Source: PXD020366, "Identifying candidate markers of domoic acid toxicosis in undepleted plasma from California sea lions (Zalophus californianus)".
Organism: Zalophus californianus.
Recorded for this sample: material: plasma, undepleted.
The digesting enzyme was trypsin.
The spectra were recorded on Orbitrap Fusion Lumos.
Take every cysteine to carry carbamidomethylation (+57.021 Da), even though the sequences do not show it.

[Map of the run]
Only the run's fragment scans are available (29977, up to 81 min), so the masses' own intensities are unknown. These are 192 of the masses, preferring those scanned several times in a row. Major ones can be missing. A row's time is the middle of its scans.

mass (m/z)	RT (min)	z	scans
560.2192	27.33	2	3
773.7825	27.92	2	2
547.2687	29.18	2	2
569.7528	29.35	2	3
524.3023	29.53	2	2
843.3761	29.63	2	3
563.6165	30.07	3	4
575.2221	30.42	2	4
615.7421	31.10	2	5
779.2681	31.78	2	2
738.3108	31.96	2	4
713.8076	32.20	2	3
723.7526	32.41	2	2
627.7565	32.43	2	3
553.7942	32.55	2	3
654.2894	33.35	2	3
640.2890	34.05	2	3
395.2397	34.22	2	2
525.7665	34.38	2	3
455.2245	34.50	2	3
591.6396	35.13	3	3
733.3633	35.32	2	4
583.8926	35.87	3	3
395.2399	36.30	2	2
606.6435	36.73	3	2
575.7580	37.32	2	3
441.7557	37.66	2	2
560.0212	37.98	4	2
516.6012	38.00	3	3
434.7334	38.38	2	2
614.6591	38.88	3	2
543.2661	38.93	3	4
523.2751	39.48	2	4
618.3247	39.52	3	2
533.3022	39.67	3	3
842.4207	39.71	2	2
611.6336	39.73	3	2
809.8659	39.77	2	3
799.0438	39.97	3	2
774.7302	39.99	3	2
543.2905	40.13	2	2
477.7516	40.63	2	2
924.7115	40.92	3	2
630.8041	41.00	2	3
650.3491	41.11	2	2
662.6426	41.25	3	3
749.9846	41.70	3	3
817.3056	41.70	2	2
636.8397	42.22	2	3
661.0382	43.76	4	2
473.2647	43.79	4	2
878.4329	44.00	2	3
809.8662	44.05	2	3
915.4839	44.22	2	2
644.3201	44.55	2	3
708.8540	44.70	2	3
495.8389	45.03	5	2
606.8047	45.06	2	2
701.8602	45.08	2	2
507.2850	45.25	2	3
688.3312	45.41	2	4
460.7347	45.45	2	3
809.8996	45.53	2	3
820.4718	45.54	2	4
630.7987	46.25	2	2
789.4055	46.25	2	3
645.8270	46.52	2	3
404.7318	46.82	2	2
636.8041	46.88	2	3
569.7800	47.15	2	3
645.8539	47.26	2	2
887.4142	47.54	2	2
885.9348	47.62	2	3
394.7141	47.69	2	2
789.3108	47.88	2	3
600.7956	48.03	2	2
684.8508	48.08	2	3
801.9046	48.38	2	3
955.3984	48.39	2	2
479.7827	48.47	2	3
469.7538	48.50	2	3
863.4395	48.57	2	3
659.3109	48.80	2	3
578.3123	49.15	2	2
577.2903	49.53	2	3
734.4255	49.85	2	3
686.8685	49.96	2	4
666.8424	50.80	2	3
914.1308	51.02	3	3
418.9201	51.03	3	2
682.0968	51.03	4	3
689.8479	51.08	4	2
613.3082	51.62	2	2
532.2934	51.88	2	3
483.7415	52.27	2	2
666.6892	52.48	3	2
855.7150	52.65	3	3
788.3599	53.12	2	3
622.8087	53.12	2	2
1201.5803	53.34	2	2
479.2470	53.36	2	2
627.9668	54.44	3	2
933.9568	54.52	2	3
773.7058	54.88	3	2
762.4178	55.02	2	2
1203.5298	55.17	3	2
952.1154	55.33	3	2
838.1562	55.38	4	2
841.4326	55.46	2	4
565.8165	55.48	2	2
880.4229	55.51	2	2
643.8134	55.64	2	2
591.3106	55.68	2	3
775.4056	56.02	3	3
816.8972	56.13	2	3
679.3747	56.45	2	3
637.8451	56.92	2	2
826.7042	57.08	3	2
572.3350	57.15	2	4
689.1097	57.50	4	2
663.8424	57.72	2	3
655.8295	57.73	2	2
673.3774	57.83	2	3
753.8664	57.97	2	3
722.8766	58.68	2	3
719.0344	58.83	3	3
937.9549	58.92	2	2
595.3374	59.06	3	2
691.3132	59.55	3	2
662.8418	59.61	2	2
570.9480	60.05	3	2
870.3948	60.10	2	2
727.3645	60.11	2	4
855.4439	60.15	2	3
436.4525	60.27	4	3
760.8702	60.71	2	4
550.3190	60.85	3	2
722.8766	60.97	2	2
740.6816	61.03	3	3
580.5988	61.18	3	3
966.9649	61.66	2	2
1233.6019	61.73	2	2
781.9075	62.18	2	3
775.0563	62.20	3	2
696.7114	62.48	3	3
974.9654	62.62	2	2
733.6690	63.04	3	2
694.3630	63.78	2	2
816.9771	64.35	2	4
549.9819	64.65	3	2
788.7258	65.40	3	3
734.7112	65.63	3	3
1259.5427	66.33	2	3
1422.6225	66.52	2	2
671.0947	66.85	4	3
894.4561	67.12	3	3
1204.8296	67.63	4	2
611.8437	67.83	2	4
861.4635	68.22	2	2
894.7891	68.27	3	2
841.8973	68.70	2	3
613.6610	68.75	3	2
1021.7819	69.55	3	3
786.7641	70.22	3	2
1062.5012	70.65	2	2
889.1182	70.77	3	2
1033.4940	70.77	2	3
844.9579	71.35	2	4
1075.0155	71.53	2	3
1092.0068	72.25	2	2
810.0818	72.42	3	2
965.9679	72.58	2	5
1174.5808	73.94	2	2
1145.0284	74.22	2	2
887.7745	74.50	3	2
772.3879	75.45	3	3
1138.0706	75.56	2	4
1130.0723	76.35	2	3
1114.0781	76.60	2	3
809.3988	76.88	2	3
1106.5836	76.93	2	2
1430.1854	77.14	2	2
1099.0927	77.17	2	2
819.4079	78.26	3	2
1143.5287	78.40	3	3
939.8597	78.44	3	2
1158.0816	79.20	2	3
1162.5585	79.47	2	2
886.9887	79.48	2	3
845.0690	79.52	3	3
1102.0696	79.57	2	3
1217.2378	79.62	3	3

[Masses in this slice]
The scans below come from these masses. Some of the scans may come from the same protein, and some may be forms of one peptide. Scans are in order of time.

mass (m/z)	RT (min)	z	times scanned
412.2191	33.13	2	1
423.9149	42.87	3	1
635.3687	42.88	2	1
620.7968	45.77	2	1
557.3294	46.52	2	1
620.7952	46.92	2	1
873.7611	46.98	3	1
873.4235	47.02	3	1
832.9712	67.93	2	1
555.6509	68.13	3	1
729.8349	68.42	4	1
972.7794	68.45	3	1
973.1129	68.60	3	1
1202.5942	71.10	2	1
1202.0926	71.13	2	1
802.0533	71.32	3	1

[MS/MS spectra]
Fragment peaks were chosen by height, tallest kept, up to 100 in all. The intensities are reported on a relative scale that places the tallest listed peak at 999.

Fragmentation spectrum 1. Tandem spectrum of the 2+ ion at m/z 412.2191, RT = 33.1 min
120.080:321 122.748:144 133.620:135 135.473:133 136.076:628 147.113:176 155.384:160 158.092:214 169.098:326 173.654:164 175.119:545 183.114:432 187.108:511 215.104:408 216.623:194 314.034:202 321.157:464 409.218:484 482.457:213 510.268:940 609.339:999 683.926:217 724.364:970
Fragment annotation:
m/z 175.119: y1 +R
m/z 409.218: y3 +AY
m/z 510.268: y4 +T
m/z 609.339: y5 +V
m/z 724.364: y6 +D
m/z 215.104: b2 +VD
m/z 158.092: y1-NH3
m/z 321.157: y2-NH3
m/z 187.108: a2
m/z 136.076: imm Y
Proposed sequence: VDVTAYR [fairly confident, 90%]

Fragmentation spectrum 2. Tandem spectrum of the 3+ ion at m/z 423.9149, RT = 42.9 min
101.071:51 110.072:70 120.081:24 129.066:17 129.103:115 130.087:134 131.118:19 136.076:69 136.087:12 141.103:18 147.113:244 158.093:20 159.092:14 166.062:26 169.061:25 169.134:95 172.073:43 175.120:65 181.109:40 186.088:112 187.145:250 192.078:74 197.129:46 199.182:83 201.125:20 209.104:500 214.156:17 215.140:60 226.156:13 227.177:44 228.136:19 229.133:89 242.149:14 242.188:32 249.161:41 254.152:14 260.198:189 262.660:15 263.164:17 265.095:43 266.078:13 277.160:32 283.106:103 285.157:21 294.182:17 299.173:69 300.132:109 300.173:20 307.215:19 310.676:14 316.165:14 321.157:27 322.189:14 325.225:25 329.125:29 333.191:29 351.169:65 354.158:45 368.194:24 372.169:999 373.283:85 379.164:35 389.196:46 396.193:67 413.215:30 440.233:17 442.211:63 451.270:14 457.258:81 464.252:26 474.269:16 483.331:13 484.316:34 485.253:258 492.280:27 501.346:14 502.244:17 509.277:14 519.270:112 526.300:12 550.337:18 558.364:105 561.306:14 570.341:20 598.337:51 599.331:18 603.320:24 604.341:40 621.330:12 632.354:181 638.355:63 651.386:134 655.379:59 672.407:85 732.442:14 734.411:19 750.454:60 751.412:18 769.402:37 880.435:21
Fragment annotation:
m/z 147.113: y1 +K
m/z 260.198: y2 +L
m/z 373.283: y3 +I
m/z 187.145: y3(2+)
m/z 501.346: y4 +Q
m/z 558.364: y5 +G
m/z 672.407: y6 +N
m/z 209.104: b2 +AH
m/z 372.169: b3 +Y
m/z 485.253: b4 +I
m/z 598.337: b5 +L
m/z 769.402: b7 +NG
m/z 129.103: y1-H2O
m/z 130.087: y1-NH3
m/z 242.188: y2-H2O
m/z 483.331: y4-H2O
m/z 484.316: y4-NH3
m/z 655.379: y6-NH3
m/z 354.158: b3-H2O
m/z 880.435: b8-NH3
m/z 440.233: b8-H2O(2+)
m/z 181.109: a2
m/z 457.258: a4
m/z 570.341: a5
m/z 158.093: int(GQ-CO)
m/z 172.073: int(NG)
m/z 186.088: int(GQ)
m/z 199.182: int(IL-CO)
m/z 214.156: int(QI-CO)
m/z 227.177: int(IL)
m/z 228.136: int(LN)
m/z 242.149: int(QI)
m/z 285.157: int(LNG)
m/z 299.173: int(GQI)
m/z 300.132: int(NGQ)
m/z 413.215: int(LNGQ)
m/z 101.071: imm Q
m/z 110.072: imm H
m/z 136.076: imm Y
Proposed sequence: AHYILNGQILK [confident, 99%]

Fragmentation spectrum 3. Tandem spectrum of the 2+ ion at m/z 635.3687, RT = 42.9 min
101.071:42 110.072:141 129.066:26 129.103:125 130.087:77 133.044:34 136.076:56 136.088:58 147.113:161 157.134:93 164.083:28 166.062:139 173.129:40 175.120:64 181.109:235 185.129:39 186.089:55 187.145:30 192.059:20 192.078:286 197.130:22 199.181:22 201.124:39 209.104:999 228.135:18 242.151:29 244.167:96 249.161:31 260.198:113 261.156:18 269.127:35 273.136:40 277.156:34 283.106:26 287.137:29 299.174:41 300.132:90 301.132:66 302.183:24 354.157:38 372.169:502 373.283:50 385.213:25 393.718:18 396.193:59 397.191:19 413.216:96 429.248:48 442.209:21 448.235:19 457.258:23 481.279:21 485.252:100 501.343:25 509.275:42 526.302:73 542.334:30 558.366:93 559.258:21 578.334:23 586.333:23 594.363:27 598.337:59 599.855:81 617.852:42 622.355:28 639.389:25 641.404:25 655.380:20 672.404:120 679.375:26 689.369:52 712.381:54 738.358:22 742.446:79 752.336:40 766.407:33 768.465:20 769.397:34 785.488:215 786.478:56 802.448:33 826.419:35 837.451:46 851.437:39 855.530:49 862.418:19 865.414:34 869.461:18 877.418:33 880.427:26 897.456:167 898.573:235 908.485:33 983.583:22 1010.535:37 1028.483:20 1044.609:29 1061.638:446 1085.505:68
The same neutral mass as scan 2, at another charge and at about the same time. The peaks in common include that scan's b5, b7, y1, y2, y3, y4, y5 and y6.
Fragment annotation:
m/z 147.113: y1 +K
m/z 260.198: y2 +L
m/z 373.283: y3 +I
m/z 501.343: y4 +Q
m/z 558.366: y5 +G
m/z 672.404: y6 +N
m/z 785.488: y7 +L
m/z 898.573: y8 +I
m/z 1061.638: y9 +Y
m/z 599.855: y10(2+) +H
m/z 209.104: b2 +AH
m/z 372.169: b3 +Y
m/z 485.252: b4 +I
m/z 598.337: b5 +L
m/z 712.381: b6 +N
m/z 769.397: b7 +G
m/z 897.456: b8 +Q
m/z 1010.535: b9 +I
m/z 129.103: y1-H2O
m/z 130.087: y1-NH3
m/z 655.380: y6-NH3
m/z 768.465: y7-NH3
m/z 1044.609: y9-NH3
m/z 354.157: b3-H2O
m/z 880.427: b8-NH3
m/z 181.109: a2
m/z 457.258: a4
m/z 869.461: a8
m/z 186.089: int(GQ)
m/z 228.135: int(LN)
m/z 242.151: int(QI)
m/z 249.161: int(YI-CO)
m/z 273.136: int(HY-CO)
m/z 277.156: int(YI)
m/z 299.174: int(GQI)
m/z 300.132: int(NGQ)
m/z 301.132: int(HY)
m/z 413.216: int(LNGQ)
m/z 101.071: imm Q
m/z 110.072: imm H
m/z 136.076: imm Y
Proposed sequence: AHYILNGQILK [confident, 99%]

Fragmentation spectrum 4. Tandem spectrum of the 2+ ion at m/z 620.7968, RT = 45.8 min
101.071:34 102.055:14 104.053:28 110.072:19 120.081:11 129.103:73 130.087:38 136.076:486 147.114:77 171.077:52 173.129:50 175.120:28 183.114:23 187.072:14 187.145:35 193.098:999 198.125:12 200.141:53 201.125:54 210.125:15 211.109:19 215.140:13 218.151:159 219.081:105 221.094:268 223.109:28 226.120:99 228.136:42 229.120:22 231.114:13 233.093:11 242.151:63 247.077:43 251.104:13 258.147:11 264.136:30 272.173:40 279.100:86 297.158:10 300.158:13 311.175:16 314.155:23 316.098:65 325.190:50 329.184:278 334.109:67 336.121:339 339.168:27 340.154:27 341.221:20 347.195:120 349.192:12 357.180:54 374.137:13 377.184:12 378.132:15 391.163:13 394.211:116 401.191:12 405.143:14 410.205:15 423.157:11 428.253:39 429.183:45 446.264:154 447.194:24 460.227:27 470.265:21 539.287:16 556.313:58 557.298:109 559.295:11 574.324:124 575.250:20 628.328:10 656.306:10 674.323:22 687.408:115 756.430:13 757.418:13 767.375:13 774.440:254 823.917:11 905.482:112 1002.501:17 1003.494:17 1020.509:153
Fragment annotation:
m/z 147.114: y1 +K
m/z 218.151: y2 +A
m/z 347.195: y3 +E
m/z 446.264: y4 +V
m/z 574.324: y5 +Q
m/z 687.408: y6 +I
m/z 774.440: y7 +S
m/z 905.482: y8 +M
m/z 1020.509: y9 +D
m/z 221.094: b2 +GY
m/z 336.121: b3 +D
m/z 129.103: y1-H2O
m/z 130.087: y1-NH3
m/z 200.141: y2-H2O
m/z 201.125: y2-NH3
m/z 329.184: y3-H2O
m/z 428.253: y4-H2O
m/z 556.313: y5-H2O
m/z 557.298: y5-NH3
m/z 756.430: y7-H2O
m/z 757.418: y7-NH3
m/z 1002.501: y9-H2O
m/z 193.098: a2
m/z 211.109: int(VE-H2O)
m/z 219.081: int(MS)
m/z 228.136: int(QV)
m/z 229.120: int(VE)
m/z 242.151: int(IQ)
m/z 247.077: int(DM)
m/z 251.104: int(YD-CO)
m/z 279.100: int(YD)
m/z 300.158: int(VEA)
m/z 316.098: int(DMS-H2O)
m/z 334.109: int(DMS)
m/z 339.168: int(QVE-H2O)
m/z 341.221: int(IQV)
m/z 357.180: int(QVE)
m/z 447.194: int(DMSI)
m/z 460.227: int(MSIQ)
m/z 470.265: int(IQVE)
m/z 101.071: imm Q
m/z 102.055: imm E
m/z 104.053: imm M
m/z 136.076: imm Y
Proposed sequence: GYDMSIQVEAK [confident, 99%]

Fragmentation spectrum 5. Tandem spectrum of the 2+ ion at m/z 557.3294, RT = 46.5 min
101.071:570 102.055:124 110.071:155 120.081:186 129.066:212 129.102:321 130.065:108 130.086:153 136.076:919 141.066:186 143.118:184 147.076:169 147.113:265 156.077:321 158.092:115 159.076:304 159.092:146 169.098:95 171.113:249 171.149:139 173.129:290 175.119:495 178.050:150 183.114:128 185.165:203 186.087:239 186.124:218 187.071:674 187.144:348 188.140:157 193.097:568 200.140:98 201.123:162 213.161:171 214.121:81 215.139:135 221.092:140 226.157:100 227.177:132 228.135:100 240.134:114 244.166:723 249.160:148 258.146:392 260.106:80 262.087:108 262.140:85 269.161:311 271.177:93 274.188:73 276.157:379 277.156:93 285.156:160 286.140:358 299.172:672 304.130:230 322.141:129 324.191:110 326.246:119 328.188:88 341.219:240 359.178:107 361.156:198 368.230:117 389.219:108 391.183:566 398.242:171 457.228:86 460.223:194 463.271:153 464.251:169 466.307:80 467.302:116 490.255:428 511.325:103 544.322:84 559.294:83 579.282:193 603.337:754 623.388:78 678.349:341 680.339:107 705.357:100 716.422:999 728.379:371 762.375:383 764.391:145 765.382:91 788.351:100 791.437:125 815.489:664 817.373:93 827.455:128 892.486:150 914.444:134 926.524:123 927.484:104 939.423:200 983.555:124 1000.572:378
Fragment annotation:
m/z 147.113: y1 +K
m/z 276.157: y2 +E
m/z 391.183: y3 +D
m/z 490.255: y4 +V
m/z 603.337: y5 +L
m/z 716.422: y6 +I
m/z 815.489: y7 +V
m/z 1000.572: y9 +GQ
m/z 171.113: b2 +LG
m/z 299.172: b3 +Q
m/z 398.242: b4 +V
m/z 511.325: b5 +I
m/z 129.102: y1-H2O
m/z 130.086: y1-NH3
m/z 258.146: y2-H2O
m/z 926.524: y8-NH3
m/z 463.271: y8-H2O(2+)
m/z 983.555: y9-NH3
m/z 143.118: a2
m/z 271.177: a3
m/z 285.156: int(GQV)
m/z 326.246: int(VIL)
m/z 328.188: int(LVD)
m/z 341.219: int(QVI)
m/z 457.228: int(LVDE)
m/z 101.071: imm Q
m/z 102.055: imm E
Proposed sequence: LGQVILVDEK [confident, 99%]

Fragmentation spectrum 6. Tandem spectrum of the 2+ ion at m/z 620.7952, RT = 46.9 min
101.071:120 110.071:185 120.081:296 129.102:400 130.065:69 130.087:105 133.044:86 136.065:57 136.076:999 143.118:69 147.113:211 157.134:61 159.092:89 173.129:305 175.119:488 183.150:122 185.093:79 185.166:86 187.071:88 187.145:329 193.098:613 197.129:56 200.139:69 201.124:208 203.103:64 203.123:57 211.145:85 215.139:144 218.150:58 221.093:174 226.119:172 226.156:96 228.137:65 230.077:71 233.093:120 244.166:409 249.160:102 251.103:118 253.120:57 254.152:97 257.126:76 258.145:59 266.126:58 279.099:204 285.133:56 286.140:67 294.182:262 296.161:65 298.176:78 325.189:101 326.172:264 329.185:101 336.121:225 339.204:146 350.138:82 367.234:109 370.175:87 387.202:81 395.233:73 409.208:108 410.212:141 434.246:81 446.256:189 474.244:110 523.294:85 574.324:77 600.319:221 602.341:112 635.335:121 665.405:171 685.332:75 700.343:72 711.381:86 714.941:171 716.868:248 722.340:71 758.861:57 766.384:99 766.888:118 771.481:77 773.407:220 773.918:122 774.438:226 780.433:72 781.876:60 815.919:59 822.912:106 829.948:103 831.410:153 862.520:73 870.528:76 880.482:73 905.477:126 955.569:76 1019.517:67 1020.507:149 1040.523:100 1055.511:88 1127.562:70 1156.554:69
The same precursor as scan 4. Recurring here: that scan's b2, b3, y1, y2, y5, y7, y8 and y9.
Fragment annotation:
m/z 147.113: y1 +K
m/z 218.150: y2 +A
m/z 574.324: y5 +QVE
m/z 774.438: y7 +SI
m/z 905.477: y8 +M
m/z 1020.507: y9 +D
m/z 221.093: b2 +GY
m/z 336.121: b3 +D
m/z 129.102: y1-H2O
m/z 130.087: y1-NH3
m/z 200.139: y2-H2O
m/z 201.124: y2-NH3
m/z 329.185: y3-H2O
m/z 193.098: a2
m/z 101.071: imm Q
m/z 136.076: imm Y
Proposed sequence: GYDMSIQVEAK [confident, 99%]

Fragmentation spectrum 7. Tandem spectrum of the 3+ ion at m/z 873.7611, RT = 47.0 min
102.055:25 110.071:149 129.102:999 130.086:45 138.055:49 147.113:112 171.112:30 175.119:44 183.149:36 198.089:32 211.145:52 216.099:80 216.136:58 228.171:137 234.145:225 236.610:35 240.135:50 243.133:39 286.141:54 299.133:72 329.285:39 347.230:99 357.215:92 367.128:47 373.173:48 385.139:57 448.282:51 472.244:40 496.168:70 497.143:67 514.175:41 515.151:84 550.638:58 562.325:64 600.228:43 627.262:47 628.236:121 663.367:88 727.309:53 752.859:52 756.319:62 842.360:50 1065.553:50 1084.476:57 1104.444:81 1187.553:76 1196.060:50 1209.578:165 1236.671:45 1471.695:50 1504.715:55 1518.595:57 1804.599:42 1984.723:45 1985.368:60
Fragment annotation:
m/z 147.113: y1 +K
m/z 234.145: y2 +S
m/z 347.230: y3 +L
m/z 448.282: y4 +T
m/z 562.325: y5 +N
m/z 663.367: y6 +T
m/z 1209.578: y11
m/z 1504.715: y14 +TGH
m/z 752.859: y14(2+)
m/z 1196.060: y22(2+)
m/z 228.171: b2 +VK
m/z 357.215: b3 +E
m/z 472.244: b4 +D
m/z 129.102: y1-H2O
m/z 130.086: y1-NH3
m/z 216.136: y2-H2O
m/z 1187.553: y22-NH3(2+)
m/z 211.145: b2-NH3
m/z 373.173: int(KED)
m/z 102.055: imm E
m/z 110.071: imm H
Proposed sequence: VKEDGTELELTGHGSCEITNTLSK with an M+1 precursor [fairly confident, 90%]

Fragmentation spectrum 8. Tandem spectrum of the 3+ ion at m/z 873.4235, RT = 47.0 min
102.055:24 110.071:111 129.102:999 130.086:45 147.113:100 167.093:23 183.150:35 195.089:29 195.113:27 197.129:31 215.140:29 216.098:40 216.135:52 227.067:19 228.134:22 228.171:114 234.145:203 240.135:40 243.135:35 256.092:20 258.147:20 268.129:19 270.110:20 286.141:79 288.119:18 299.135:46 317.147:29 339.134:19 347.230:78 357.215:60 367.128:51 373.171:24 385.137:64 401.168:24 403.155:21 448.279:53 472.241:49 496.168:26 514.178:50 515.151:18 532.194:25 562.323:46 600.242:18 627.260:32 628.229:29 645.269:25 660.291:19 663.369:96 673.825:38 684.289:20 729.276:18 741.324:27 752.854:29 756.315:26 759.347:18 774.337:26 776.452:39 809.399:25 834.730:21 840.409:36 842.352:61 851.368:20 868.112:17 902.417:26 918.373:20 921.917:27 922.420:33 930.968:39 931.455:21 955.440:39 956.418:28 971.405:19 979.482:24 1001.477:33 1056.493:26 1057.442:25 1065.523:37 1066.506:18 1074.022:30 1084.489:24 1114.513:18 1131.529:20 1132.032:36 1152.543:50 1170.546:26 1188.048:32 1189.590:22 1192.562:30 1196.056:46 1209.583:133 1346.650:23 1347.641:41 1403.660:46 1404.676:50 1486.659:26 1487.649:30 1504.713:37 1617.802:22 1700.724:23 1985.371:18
Fragment annotation:
m/z 147.113: y1 +K
m/z 234.145: y2 +S
m/z 347.230: y3 +L
m/z 448.279: y4 +T
m/z 562.323: y5 +N
m/z 663.369: y6 +T
m/z 776.452: y7 +I
m/z 1065.523: y9 +CE
m/z 1209.583: y11 +GS
m/z 1346.650: y12 +H
m/z 673.825: y12(2+)
m/z 1403.660: y13 +G
m/z 1504.713: y14 +T
m/z 752.854: y14(2+)
m/z 1617.802: y15 +L
m/z 809.399: y15(2+)
m/z 1074.022: y20(2+)
m/z 1131.529: y21(2+) +D
m/z 1196.056: y22(2+) +E
m/z 840.409: y23(3+) +K
m/z 228.171: b2 +VK
m/z 357.215: b3 +E
m/z 472.241: b4 +D
m/z 759.347: b7 +GTE
m/z 1001.477: b9 +LE
m/z 921.917: b17(2+)
m/z 129.102: y1-H2O
m/z 130.086: y1-NH3
m/z 216.135: y2-H2O
m/z 1192.562: y11-NH3
m/z 270.110: int(GTE-H2O)
m/z 288.119: int(GTE)
m/z 299.135: int(TNT-H2O)
m/z 317.147: int(TNT)
m/z 373.171: int(KED)
m/z 102.055: imm E
m/z 110.071: imm H
m/z 922.420: b17(2+) M+1
m/z 1132.032: y21(2+) M+1
Proposed sequence: VKEDGTELELTGHGSCEITNTLSK [confident, 99%]

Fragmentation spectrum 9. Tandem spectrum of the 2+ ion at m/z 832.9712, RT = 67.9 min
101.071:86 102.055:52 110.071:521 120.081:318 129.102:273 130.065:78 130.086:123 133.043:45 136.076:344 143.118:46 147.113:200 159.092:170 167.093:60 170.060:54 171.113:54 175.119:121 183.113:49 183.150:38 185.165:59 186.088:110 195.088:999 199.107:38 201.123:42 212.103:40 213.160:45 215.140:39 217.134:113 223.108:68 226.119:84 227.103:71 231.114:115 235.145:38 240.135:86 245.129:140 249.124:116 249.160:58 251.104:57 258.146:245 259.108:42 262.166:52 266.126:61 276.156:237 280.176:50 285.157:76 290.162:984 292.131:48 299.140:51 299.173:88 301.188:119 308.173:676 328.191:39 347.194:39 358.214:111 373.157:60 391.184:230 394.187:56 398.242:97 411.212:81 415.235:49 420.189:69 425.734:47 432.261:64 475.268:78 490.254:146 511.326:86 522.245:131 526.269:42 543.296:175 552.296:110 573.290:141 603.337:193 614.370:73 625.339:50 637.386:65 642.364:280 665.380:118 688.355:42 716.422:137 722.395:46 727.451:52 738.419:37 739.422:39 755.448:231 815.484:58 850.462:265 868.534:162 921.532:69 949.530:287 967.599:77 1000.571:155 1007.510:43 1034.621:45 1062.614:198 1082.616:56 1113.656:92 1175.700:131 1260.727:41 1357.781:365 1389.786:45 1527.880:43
Compared with scan 5, this peptide measures about 551.28 Da heavier. The peaks in common include that scan's y1, y2, y3, y4, y5, y6, y7 and y9. Shifted by that mass: that scan's b2 to 722.395 (b7 here), b3 to 850.462 (b8 here), b4 to 949.530 (b9 here), b5 to 1062.614 (b10 here).
Fragment annotation:
m/z 147.113: y1 +K
m/z 276.156: y2 +E
m/z 391.184: y3 +D
m/z 490.254: y4 +V
m/z 603.337: y5 +L
m/z 716.422: y6 +I
m/z 815.484: y7 +V
m/z 1000.571: y9 +GQ
m/z 1113.656: y10 +L
m/z 1260.727: y11 +F
m/z 1357.781: y12 +P
m/z 1527.880: y14 +GL
m/z 195.088: b2 +HG
m/z 308.173: b3 +L
m/z 552.296: b5 +PF
m/z 665.380: b6 +L
m/z 722.395: b7 +G
m/z 850.462: b8 +Q
m/z 425.734: b8(2+)
m/z 949.530: b9 +V
m/z 475.268: b9(2+)
m/z 1062.614: b10 +I
m/z 1175.700: b11 +L
m/z 1389.786: b13 +VD
m/z 129.102: y1-H2O
m/z 130.086: y1-NH3
m/z 258.146: y2-H2O
m/z 290.162: b3-H2O
m/z 167.093: a2
m/z 280.176: a3
m/z 637.386: a6
m/z 921.532: a9
m/z 1034.621: a10
m/z 143.118: int(GL-CO)
m/z 171.113: int(GL)
m/z 185.165: int(VI-CO)
m/z 186.088: int(GQ)
m/z 213.160: int(VI)
m/z 217.134: int(PF-CO)
m/z 245.129: int(PF)
m/z 285.157: int(GQV)
m/z 299.173: int(LGQ)
m/z 328.191: int(LVD)
m/z 358.214: int(LPF)
m/z 398.242: int(LGQV)
m/z 415.235: int(GLPF)
m/z 543.296: int(PFLGQ)
m/z 642.364: int(PFLGQV)
m/z 101.071: imm Q
m/z 102.055: imm E
m/z 110.071: imm H
m/z 120.081: imm F
Proposed sequence: HGLPFLGQVILVDEK [confident, 99%]

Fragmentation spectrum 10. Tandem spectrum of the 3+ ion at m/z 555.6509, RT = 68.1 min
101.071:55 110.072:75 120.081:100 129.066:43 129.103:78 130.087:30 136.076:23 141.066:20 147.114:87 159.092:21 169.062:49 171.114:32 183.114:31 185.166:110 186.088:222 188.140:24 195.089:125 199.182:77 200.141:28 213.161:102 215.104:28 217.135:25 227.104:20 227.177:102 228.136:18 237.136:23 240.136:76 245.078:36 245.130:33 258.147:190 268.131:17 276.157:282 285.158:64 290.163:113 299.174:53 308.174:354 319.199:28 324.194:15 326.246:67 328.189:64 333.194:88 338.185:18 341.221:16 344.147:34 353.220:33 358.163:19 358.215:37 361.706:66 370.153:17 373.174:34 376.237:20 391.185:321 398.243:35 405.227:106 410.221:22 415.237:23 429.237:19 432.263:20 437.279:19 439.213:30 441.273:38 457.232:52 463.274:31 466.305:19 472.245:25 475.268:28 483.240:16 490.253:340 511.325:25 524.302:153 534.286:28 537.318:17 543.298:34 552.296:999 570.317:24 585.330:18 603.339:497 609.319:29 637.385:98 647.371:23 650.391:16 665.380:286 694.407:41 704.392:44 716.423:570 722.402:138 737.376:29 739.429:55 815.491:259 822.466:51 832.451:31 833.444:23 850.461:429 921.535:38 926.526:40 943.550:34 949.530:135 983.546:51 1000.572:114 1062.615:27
The same neutral mass as scan 9, in a different charge state and at about the same time. The peaks in common include scan 9's y1, y2, y3, y4, y5, y6, y7 and y9.
Fragment annotation:
m/z 147.114: y1 +K
m/z 276.157: y2 +E
m/z 391.185: y3 +D
m/z 490.253: y4 +V
m/z 603.339: y5 +L
m/z 716.423: y6 +I
m/z 815.491: y7 +V
m/z 943.550: y8 +Q
m/z 1000.572: y9 +G
m/z 195.089: b2 +HG
m/z 308.174: b3 +L
m/z 405.227: b4 +P
m/z 552.296: b5 +F
m/z 665.380: b6 +L
m/z 333.194: b6(2+)
m/z 722.402: b7 +G
m/z 361.706: b7(2+)
m/z 850.461: b8 +Q
m/z 949.530: b9 +V
m/z 475.268: b9(2+)
m/z 1062.615: b10 +I
m/z 129.103: y1-H2O
m/z 130.087: y1-NH3
m/z 258.147: y2-H2O
m/z 373.174: y3-H2O
m/z 472.245: y4-H2O
m/z 585.330: y5-H2O
m/z 926.526: y8-NH3
m/z 463.274: y8-H2O(2+)
m/z 983.546: y9-NH3
m/z 290.163: b3-H2O
m/z 534.286: b5-H2O
m/z 647.371: b6-H2O
m/z 704.392: b7-H2O
m/z 832.451: b8-H2O
m/z 524.302: a5
m/z 637.385: a6
m/z 694.407: a7
m/z 822.466: a8
m/z 921.535: a9
m/z 171.114: int(GL)
m/z 185.166: int(VI-CO)
m/z 186.088: int(GQ)
m/z 199.182: int(IL-CO)
m/z 200.141: int(QV-CO)
m/z 213.161: int(VI)
m/z 215.104: int(VD)
m/z 217.135: int(PF-CO)
m/z 227.177: int(IL)
m/z 228.136: int(QV)
m/z 245.078: int(DE)
m/z 245.130: int(PF)
m/z 285.158: int(GQV)
m/z 299.174: int(LGQ)
m/z 326.246: int(VIL)
m/z 328.189: int(LVD)
m/z 341.221: int(QVI)
m/z 344.147: int(VDE)
m/z 358.215: int(LPF)
m/z 398.243: int(LGQV)
m/z 415.237: int(GLPF)
m/z 441.273: int(ILVD)
m/z 457.232: int(LVDE)
m/z 543.298: int(PFLGQ)
m/z 101.071: imm Q
m/z 110.072: imm H
m/z 120.081: imm F
Proposed sequence: HGLPFLGQVILVDEK [confident, 99%]

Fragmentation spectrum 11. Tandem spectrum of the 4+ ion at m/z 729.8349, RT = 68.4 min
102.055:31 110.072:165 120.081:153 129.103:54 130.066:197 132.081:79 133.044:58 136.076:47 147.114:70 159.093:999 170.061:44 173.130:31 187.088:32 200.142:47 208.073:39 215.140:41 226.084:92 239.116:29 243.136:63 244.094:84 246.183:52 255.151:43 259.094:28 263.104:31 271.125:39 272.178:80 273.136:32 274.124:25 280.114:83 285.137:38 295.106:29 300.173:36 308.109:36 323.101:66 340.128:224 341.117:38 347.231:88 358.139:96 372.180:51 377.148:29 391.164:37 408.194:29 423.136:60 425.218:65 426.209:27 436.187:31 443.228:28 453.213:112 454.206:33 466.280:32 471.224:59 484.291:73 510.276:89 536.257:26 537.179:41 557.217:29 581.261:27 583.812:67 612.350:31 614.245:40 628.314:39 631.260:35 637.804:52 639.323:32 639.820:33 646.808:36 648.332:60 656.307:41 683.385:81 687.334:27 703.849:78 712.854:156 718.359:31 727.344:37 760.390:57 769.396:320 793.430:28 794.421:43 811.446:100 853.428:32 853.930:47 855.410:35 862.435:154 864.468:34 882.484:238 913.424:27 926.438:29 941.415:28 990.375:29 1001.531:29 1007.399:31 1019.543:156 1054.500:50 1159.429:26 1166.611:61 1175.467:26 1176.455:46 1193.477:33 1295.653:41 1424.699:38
Fragment annotation:
m/z 147.114: y1 +K
m/z 246.183: y2 +V
m/z 347.231: y3 +T
m/z 484.291: y4 +H
m/z 612.350: y5 +Q
m/z 683.385: y6 +A
m/z 811.446: y7 +Q
m/z 882.484: y8 +A
m/z 1019.543: y9 +H
m/z 510.276: y9(2+)
m/z 1166.611: y10 +F
m/z 583.812: y10(2+)
m/z 1295.653: y11 +E
m/z 648.332: y11(2+)
m/z 1424.699: y12 +E
m/z 712.854: y12(2+)
m/z 769.396: y13(2+) +L
m/z 862.435: y14(2+) +W
m/z 244.094: b2 +EN
m/z 358.139: b3 +N
m/z 471.224: b4 +L
m/z 631.260: b5 +C
m/z 1007.399: b8 +FDN
m/z 1193.477: b9 +W
m/z 129.103: y1-H2O
m/z 466.280: y4-H2O
m/z 793.430: y7-H2O
m/z 794.421: y7-NH3
m/z 864.468: y8-H2O
m/z 1001.531: y9-H2O
m/z 639.323: y11-H2O(2+)
m/z 639.820: y11-NH3(2+)
m/z 703.849: y12-H2O(2+)
m/z 760.390: y13-H2O(2+)
m/z 853.428: y14-H2O(2+)
m/z 853.930: y14-NH3(2+)
m/z 226.084: b2-H2O
m/z 340.128: b3-H2O
m/z 453.213: b4-H2O
m/z 990.375: b8-NH3
m/z 1175.467: b9-H2O
m/z 1176.455: b9-NH3
m/z 102.055: a1
m/z 443.228: a4
m/z 215.140: int(LE-CO)
m/z 239.116: int(HT)
m/z 243.136: int(LE)
m/z 259.094: int(EE)
m/z 263.104: int(FD)
m/z 272.178: int(WL-CO)
m/z 274.124: int(LC)
m/z 280.114: int(CF-CO)
m/z 285.137: int(FH)
m/z 300.173: int(WL)
m/z 308.109: int(CF)
m/z 372.180: int(LEE)
m/z 377.148: int(FDN)
m/z 423.136: int(CFD)
m/z 537.179: int(CFDN)
m/z 110.072: imm H
m/z 120.081: imm F
m/z 133.044: imm C(cam)
m/z 159.093: imm W
Proposed sequence: ENNLCFDNWWLEEFHAQAQHTVK [confident, 99%]

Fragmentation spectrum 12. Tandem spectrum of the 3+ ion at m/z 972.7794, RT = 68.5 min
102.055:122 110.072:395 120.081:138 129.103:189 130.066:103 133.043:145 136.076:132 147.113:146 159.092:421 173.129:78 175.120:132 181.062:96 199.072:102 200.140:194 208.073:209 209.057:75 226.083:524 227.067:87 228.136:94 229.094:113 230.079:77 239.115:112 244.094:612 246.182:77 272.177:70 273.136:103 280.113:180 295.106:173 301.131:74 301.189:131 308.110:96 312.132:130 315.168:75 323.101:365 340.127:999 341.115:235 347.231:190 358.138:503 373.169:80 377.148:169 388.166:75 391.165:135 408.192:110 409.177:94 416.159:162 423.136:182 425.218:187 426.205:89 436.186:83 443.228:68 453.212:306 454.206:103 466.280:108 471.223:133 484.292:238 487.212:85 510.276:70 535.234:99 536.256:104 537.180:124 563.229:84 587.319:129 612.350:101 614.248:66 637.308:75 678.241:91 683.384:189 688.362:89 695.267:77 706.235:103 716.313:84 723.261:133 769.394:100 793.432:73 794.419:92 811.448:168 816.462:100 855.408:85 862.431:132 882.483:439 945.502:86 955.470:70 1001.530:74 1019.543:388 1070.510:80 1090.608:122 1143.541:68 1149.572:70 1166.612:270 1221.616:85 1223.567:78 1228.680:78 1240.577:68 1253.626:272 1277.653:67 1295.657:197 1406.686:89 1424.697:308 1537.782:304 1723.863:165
The same neutral mass as scan 11, at another charge and at about the same time. Recurring here: that scan's y8, y9, y9(2+), y10, y11, y12, y13(2+) and y14(2+).
Fragment annotation:
m/z 147.113: y1 +K
m/z 246.182: y2 +V
m/z 347.231: y3 +T
m/z 484.292: y4 +H
m/z 612.350: y5 +Q
m/z 683.384: y6 +A
m/z 811.448: y7 +Q
m/z 882.483: y8 +A
m/z 1019.543: y9 +H
m/z 510.276: y9(2+)
m/z 1166.612: y10 +F
m/z 1295.657: y11 +E
m/z 1424.697: y12 +E
m/z 1537.782: y13 +L
m/z 769.394: y13(2+)
m/z 1723.863: y14 +W
m/z 862.431: y14(2+)
m/z 955.470: y15(2+) +W
m/z 1143.541: y18(2+) +FDN
m/z 1223.567: y19(2+) +C
m/z 244.094: b2 +EN
m/z 358.138: b3 +N
m/z 471.223: b4 +L
m/z 129.103: y1-H2O
m/z 466.280: y4-H2O
m/z 793.432: y7-H2O
m/z 794.419: y7-NH3
m/z 1001.530: y9-H2O
m/z 1277.653: y11-H2O
m/z 1406.686: y12-H2O
m/z 226.083: b2-H2O
m/z 227.067: b2-NH3
m/z 340.127: b3-H2O
m/z 341.115: b3-NH3
m/z 453.212: b4-H2O
m/z 102.055: a1
m/z 443.228: a4
m/z 200.140: int(NL-CO)
m/z 228.136: int(NL)
m/z 229.094: int(NN)
m/z 230.079: int(DN)
m/z 239.115: int(HT)
m/z 273.136: int(NW-CO)
m/z 280.113: int(CF-CO)
m/z 301.131: int(NW)
m/z 308.110: int(CF)
m/z 373.169: int(WW)
m/z 377.148: int(FDN)
m/z 388.166: int(NLC)
m/z 416.159: int(DNW)
m/z 423.136: int(CFD)
m/z 487.212: int(NWW)
m/z 535.234: int(NLCF)
m/z 537.180: int(CFDN)
m/z 563.229: int(FDNW)
m/z 110.072: imm H
m/z 120.081: imm F
m/z 133.043: imm C(cam)
m/z 159.092: imm W
Proposed sequence: ENNLCFDNWWLEEFHAQAQHTVK [confident, 99%]

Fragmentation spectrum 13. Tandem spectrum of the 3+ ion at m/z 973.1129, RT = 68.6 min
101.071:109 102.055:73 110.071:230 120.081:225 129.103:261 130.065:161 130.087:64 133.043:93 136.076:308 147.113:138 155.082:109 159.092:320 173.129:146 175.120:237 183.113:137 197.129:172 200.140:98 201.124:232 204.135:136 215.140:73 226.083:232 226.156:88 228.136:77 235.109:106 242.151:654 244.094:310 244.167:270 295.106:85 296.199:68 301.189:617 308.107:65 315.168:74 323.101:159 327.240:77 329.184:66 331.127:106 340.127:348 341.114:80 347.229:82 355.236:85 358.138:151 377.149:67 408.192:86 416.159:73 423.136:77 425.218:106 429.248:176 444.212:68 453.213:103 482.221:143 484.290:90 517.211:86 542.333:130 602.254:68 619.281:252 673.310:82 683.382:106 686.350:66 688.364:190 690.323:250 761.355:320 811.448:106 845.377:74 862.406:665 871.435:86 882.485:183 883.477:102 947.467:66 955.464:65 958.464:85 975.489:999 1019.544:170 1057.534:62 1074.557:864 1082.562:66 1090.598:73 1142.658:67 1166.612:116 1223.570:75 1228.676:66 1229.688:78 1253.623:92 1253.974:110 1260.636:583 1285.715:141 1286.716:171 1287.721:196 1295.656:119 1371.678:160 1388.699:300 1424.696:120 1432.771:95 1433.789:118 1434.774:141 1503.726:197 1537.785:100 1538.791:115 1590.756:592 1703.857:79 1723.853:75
Fragment annotation:
m/z 147.113: y1 +K
m/z 347.229: y3 +TV
m/z 484.290: y4 +H
m/z 683.382: y6 +AQ
m/z 811.448: y7 +Q
m/z 882.485: y8 +A
m/z 1019.544: y9 +H
m/z 1166.612: y10 +F
m/z 1295.656: y11 +E
m/z 1424.696: y12 +E
m/z 1537.785: y13 +L
m/z 1723.853: y14 +W
m/z 955.464: y15(2+) +W
m/z 1223.570: y19(2+)
m/z 244.094: b2 +EN
m/z 358.138: b3 +N
m/z 129.103: y1-H2O
m/z 130.087: y1-NH3
m/z 226.083: b2-H2O
m/z 340.127: b3-H2O
m/z 341.114: b3-NH3
m/z 453.213: b4-H2O
m/z 102.055: a1
m/z 377.149: int(FDN)
m/z 416.159: int(DNW)
m/z 423.136: int(CFD)
m/z 101.071: imm Q
m/z 110.071: imm H
m/z 120.081: imm F
m/z 133.043: imm C(cam)
m/z 159.092: imm W
m/z 1538.791: y13 M+1
Proposed sequence: ENNLCFDNWWLEEFHAQAQHTVK with an M+1 precursor [confident, 99%]

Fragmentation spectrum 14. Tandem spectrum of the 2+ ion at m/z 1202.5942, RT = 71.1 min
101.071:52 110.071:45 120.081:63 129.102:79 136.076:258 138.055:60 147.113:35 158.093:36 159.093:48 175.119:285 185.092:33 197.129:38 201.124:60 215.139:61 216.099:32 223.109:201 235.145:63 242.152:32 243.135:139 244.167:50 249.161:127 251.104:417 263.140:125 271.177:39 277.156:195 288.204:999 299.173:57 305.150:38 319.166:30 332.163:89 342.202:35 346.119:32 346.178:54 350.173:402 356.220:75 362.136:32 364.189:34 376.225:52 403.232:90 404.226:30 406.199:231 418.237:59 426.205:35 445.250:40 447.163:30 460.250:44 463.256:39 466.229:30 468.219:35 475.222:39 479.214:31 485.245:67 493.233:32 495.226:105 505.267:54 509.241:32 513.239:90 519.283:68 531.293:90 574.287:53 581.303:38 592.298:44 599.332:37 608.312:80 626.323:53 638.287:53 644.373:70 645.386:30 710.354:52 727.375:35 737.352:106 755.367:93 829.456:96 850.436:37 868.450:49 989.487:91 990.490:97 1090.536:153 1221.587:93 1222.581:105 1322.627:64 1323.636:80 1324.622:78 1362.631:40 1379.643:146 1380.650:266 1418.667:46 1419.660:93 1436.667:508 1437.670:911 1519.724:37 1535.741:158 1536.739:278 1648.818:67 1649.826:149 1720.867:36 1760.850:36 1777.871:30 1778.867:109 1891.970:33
Fragment annotation:
m/z 175.119: y1 +R
m/z 288.204: y2 +I
m/z 403.232: y3 +D
m/z 531.293: y4 +Q
m/z 644.373: y5 +I
m/z 829.456: y7 +GQ
m/z 989.487: y8 +C
m/z 1090.536: y9 +T
m/z 1221.587: y10 +M
m/z 1322.627: y11 +T
m/z 1379.643: y12 +G
m/z 1436.667: y13 +G
m/z 1535.741: y14 +V
m/z 1648.818: y15 +L
m/z 1777.871: y16 +E
m/z 251.104: b2 +SY
m/z 350.173: b3 +V
m/z 513.239: b4 +Y
m/z 626.323: b5 +L
m/z 755.367: b6 +E
m/z 868.450: b7 +L
m/z 158.093: y1-NH3
m/z 271.177: y2-NH3
m/z 1362.631: y12-NH3
m/z 1418.667: y13-H2O
m/z 1419.660: y13-NH3
m/z 1760.850: y16-NH3
m/z 332.163: b3-H2O
m/z 495.226: b4-H2O
m/z 608.312: b5-H2O
m/z 737.352: b6-H2O
m/z 850.436: b7-H2O
m/z 223.109: a2
m/z 485.245: a4
m/z 215.139: int(LE-CO)
m/z 216.099: int(GGT)
m/z 235.145: int(YV-CO)
m/z 242.152: int(QI)
m/z 243.135: int(LE)
m/z 249.161: int(YL-CO)
m/z 263.140: int(YV)
m/z 277.156: int(YL)
m/z 299.173: int(GQI)
m/z 342.202: int(ELV)
m/z 346.119: int(CGQ)
m/z 356.220: int(LEL)
m/z 376.225: int(VYL)
m/z 406.199: int(YLE)
m/z 426.205: int(YVY)
m/z 505.267: int(VYLE)
m/z 519.283: int(YLEL)
m/z 101.071: imm Q
m/z 136.076: imm Y
m/z 990.490: y8 M+1
m/z 1222.581: y10 M+1
m/z 1323.636: y11 M+1
m/z 1380.650: y12 M+1
m/z 1437.670: y13 M+1
m/z 1536.739: y14 M+1
m/z 1649.826: y15 M+1
m/z 1778.867: y16 M+1
Proposed sequence: SYVYLELVGGTMTCGQIQDIR with an M+1 precursor [confident, 99%]

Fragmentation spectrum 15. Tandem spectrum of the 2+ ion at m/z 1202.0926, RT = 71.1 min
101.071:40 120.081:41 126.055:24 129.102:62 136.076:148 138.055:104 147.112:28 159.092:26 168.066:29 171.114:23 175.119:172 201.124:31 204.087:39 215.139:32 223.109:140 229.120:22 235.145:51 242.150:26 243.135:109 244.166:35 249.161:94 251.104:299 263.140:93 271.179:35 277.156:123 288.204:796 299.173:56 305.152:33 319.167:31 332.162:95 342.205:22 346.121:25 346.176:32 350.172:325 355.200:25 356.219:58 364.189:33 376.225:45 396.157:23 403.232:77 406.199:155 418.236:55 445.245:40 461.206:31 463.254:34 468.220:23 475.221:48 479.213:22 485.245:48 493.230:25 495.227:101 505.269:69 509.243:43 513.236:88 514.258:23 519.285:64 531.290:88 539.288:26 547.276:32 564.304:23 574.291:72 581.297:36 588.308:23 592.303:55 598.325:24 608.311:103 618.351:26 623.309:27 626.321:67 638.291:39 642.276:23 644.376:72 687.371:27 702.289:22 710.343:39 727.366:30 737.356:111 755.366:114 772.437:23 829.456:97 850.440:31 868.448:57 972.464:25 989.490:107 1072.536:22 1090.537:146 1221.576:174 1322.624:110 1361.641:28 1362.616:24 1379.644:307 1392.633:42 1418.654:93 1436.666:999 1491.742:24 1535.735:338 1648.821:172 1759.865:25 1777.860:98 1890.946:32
Fragment annotation:
m/z 175.119: y1 +R
m/z 288.204: y2 +I
m/z 403.232: y3 +D
m/z 531.290: y4 +Q
m/z 644.376: y5 +I
m/z 772.437: y6 +Q
m/z 829.456: y7 +G
m/z 989.490: y8 +C
m/z 1090.537: y9 +T
m/z 1221.576: y10 +M
m/z 1322.624: y11 +T
m/z 1379.644: y12 +G
m/z 1436.666: y13 +G
m/z 1535.735: y14 +V
m/z 1648.821: y15 +L
m/z 1777.860: y16 +E
m/z 1890.946: y17 +L
m/z 251.104: b2 +SY
m/z 350.172: b3 +V
m/z 513.236: b4 +Y
m/z 626.321: b5 +L
m/z 755.366: b6 +E
m/z 868.448: b7 +L
m/z 271.179: y2-NH3
m/z 514.258: y4-NH3
m/z 972.464: y8-NH3
m/z 1361.641: y12-H2O
m/z 1362.616: y12-NH3
m/z 1418.654: y13-H2O
m/z 1759.865: y16-H2O
m/z 332.162: b3-H2O
m/z 495.227: b4-H2O
m/z 608.311: b5-H2O
m/z 737.356: b6-H2O
m/z 850.440: b7-H2O
m/z 223.109: a2
m/z 485.245: a4
m/z 598.325: a5
m/z 727.366: a6
m/z 201.124: int(DI-CO)
m/z 215.139: int(LE-CO)
m/z 229.120: int(DI)
m/z 235.145: int(YV-CO)
m/z 242.150: int(QI)
m/z 243.135: int(LE)
m/z 249.161: int(YL-CO)
m/z 263.140: int(YV)
m/z 277.156: int(YL)
m/z 299.173: int(GQI)
m/z 342.205: int(ELV)
m/z 346.121: int(CGQ)
m/z 356.219: int(LEL)
m/z 376.225: int(VYL)
m/z 406.199: int(YLE)
m/z 505.269: int(VYLE)
m/z 519.285: int(YLEL)
m/z 539.288: int(YVYL)
m/z 101.071: imm Q
m/z 136.076: imm Y
Proposed sequence: SYVYLELVGGTMTCGQIQDIR [confident, 99%]

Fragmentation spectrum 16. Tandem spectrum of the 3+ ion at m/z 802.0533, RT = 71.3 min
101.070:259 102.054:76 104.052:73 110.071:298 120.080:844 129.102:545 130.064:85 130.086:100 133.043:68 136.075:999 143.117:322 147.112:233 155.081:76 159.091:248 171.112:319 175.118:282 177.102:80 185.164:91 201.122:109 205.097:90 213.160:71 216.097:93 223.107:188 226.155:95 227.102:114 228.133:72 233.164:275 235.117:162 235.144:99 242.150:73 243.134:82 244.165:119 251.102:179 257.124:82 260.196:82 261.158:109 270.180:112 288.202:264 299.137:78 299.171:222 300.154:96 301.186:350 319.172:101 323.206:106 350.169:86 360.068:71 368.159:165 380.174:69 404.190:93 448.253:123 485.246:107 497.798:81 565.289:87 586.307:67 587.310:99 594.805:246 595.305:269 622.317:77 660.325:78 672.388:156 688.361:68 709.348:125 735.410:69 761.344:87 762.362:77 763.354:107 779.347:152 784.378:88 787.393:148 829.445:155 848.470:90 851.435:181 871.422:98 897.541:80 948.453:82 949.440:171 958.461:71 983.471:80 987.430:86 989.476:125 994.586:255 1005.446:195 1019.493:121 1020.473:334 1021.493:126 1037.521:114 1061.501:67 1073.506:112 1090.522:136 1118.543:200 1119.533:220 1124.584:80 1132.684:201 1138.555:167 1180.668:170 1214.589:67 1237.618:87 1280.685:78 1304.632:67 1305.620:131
Fragment annotation:
m/z 175.118: y1 +R
m/z 288.202: y2 +I
m/z 829.445: y7
m/z 989.476: y8 +C
m/z 1090.522: y9 +T
m/z 251.102: b2 +SY
m/z 350.169: b3 +V
m/z 1073.506: y9-NH3
m/z 223.107: a2
m/z 101.070: imm Q
m/z 102.054: imm E
m/z 104.052: imm M
m/z 133.043: imm C(cam)
m/z 136.075: imm Y
Proposed sequence: SYVYLELVGGTMTCGQIQDIR with an M+1 precursor [leaning, 75%] / none of these [doubtful, 25%]

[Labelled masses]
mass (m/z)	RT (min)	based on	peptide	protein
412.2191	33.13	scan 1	VDVTAYR	Pregnancy zone protein-like isoform X1 (A0A6J2D000)
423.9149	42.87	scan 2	AHYILNGQILK	Pregnancy zone protein-like isoform X1 (A0A6J2D000)
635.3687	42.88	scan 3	AHYILNGQILK	Pregnancy zone protein-like isoform X1 (A0A6J2D000)
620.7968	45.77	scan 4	GYDMSIQVEAK	Pregnancy zone protein-like isoform X1 (A0A6J2D000)
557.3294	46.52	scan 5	LGQVILVDEK	Pregnancy zone protein-like isoform X1 (A0A6J2D000)
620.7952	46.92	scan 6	GYDMSIQVEAK	Pregnancy zone protein-like isoform X1 (A0A6J2D000)
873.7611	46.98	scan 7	VKEDGTELELTGHGSCEITNTLSK with an M+1 precursor	Pregnancy zone protein-like isoform X1 (A0A6J2D000)
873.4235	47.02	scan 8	VKEDGTELELTGHGSCEITNTLSK	Pregnancy zone protein-like isoform X1 (A0A6J2D000)
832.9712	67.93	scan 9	HGLPFLGQVILVDEK	Pregnancy zone protein-like isoform X1 (A0A6J2D000)
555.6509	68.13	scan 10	HGLPFLGQVILVDEK	Pregnancy zone protein-like isoform X1 (A0A6J2D000)
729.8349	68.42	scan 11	ENNLCFDNWWLEEFHAQAQHTVK	Pregnancy zone protein-like isoform X1 (A0A6J2D000)
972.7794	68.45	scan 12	ENNLCFDNWWLEEFHAQAQHTVK	Pregnancy zone protein-like isoform X1 (A0A6J2D000)
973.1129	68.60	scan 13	ENNLCFDNWWLEEFHAQAQHTVK with an M+1 precursor	Pregnancy zone protein-like isoform X1 (A0A6J2D000)
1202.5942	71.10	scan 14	SYVYLELVGGTMTCGQIQDIR with an M+1 precursor	Pregnancy zone protein-like isoform X1 (A0A6J2D000)
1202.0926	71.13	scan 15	SYVYLELVGGTMTCGQIQDIR	Pregnancy zone protein-like isoform X1 (A0A6J2D000)
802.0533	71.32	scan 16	SYVYLELVGGTMTCGQIQDIR with an M+1 precursor (uncertain)	Pregnancy zone protein-like isoform X1 (A0A6J2D000), if the peptide is right

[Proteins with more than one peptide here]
- Scans 1, 2, 3, 4, 5, 6, 7, 8, 9, 10, 11, 12, 13, 14 and 15: 8 peptides of Pregnancy zone protein-like isoform X1 (LOC113922136, A0A6J2D000). These scans cover residues 313-347, 359-373, 386-392, 425-447 and 455-486 of its 1478 residues. Scan 16 may belong here too.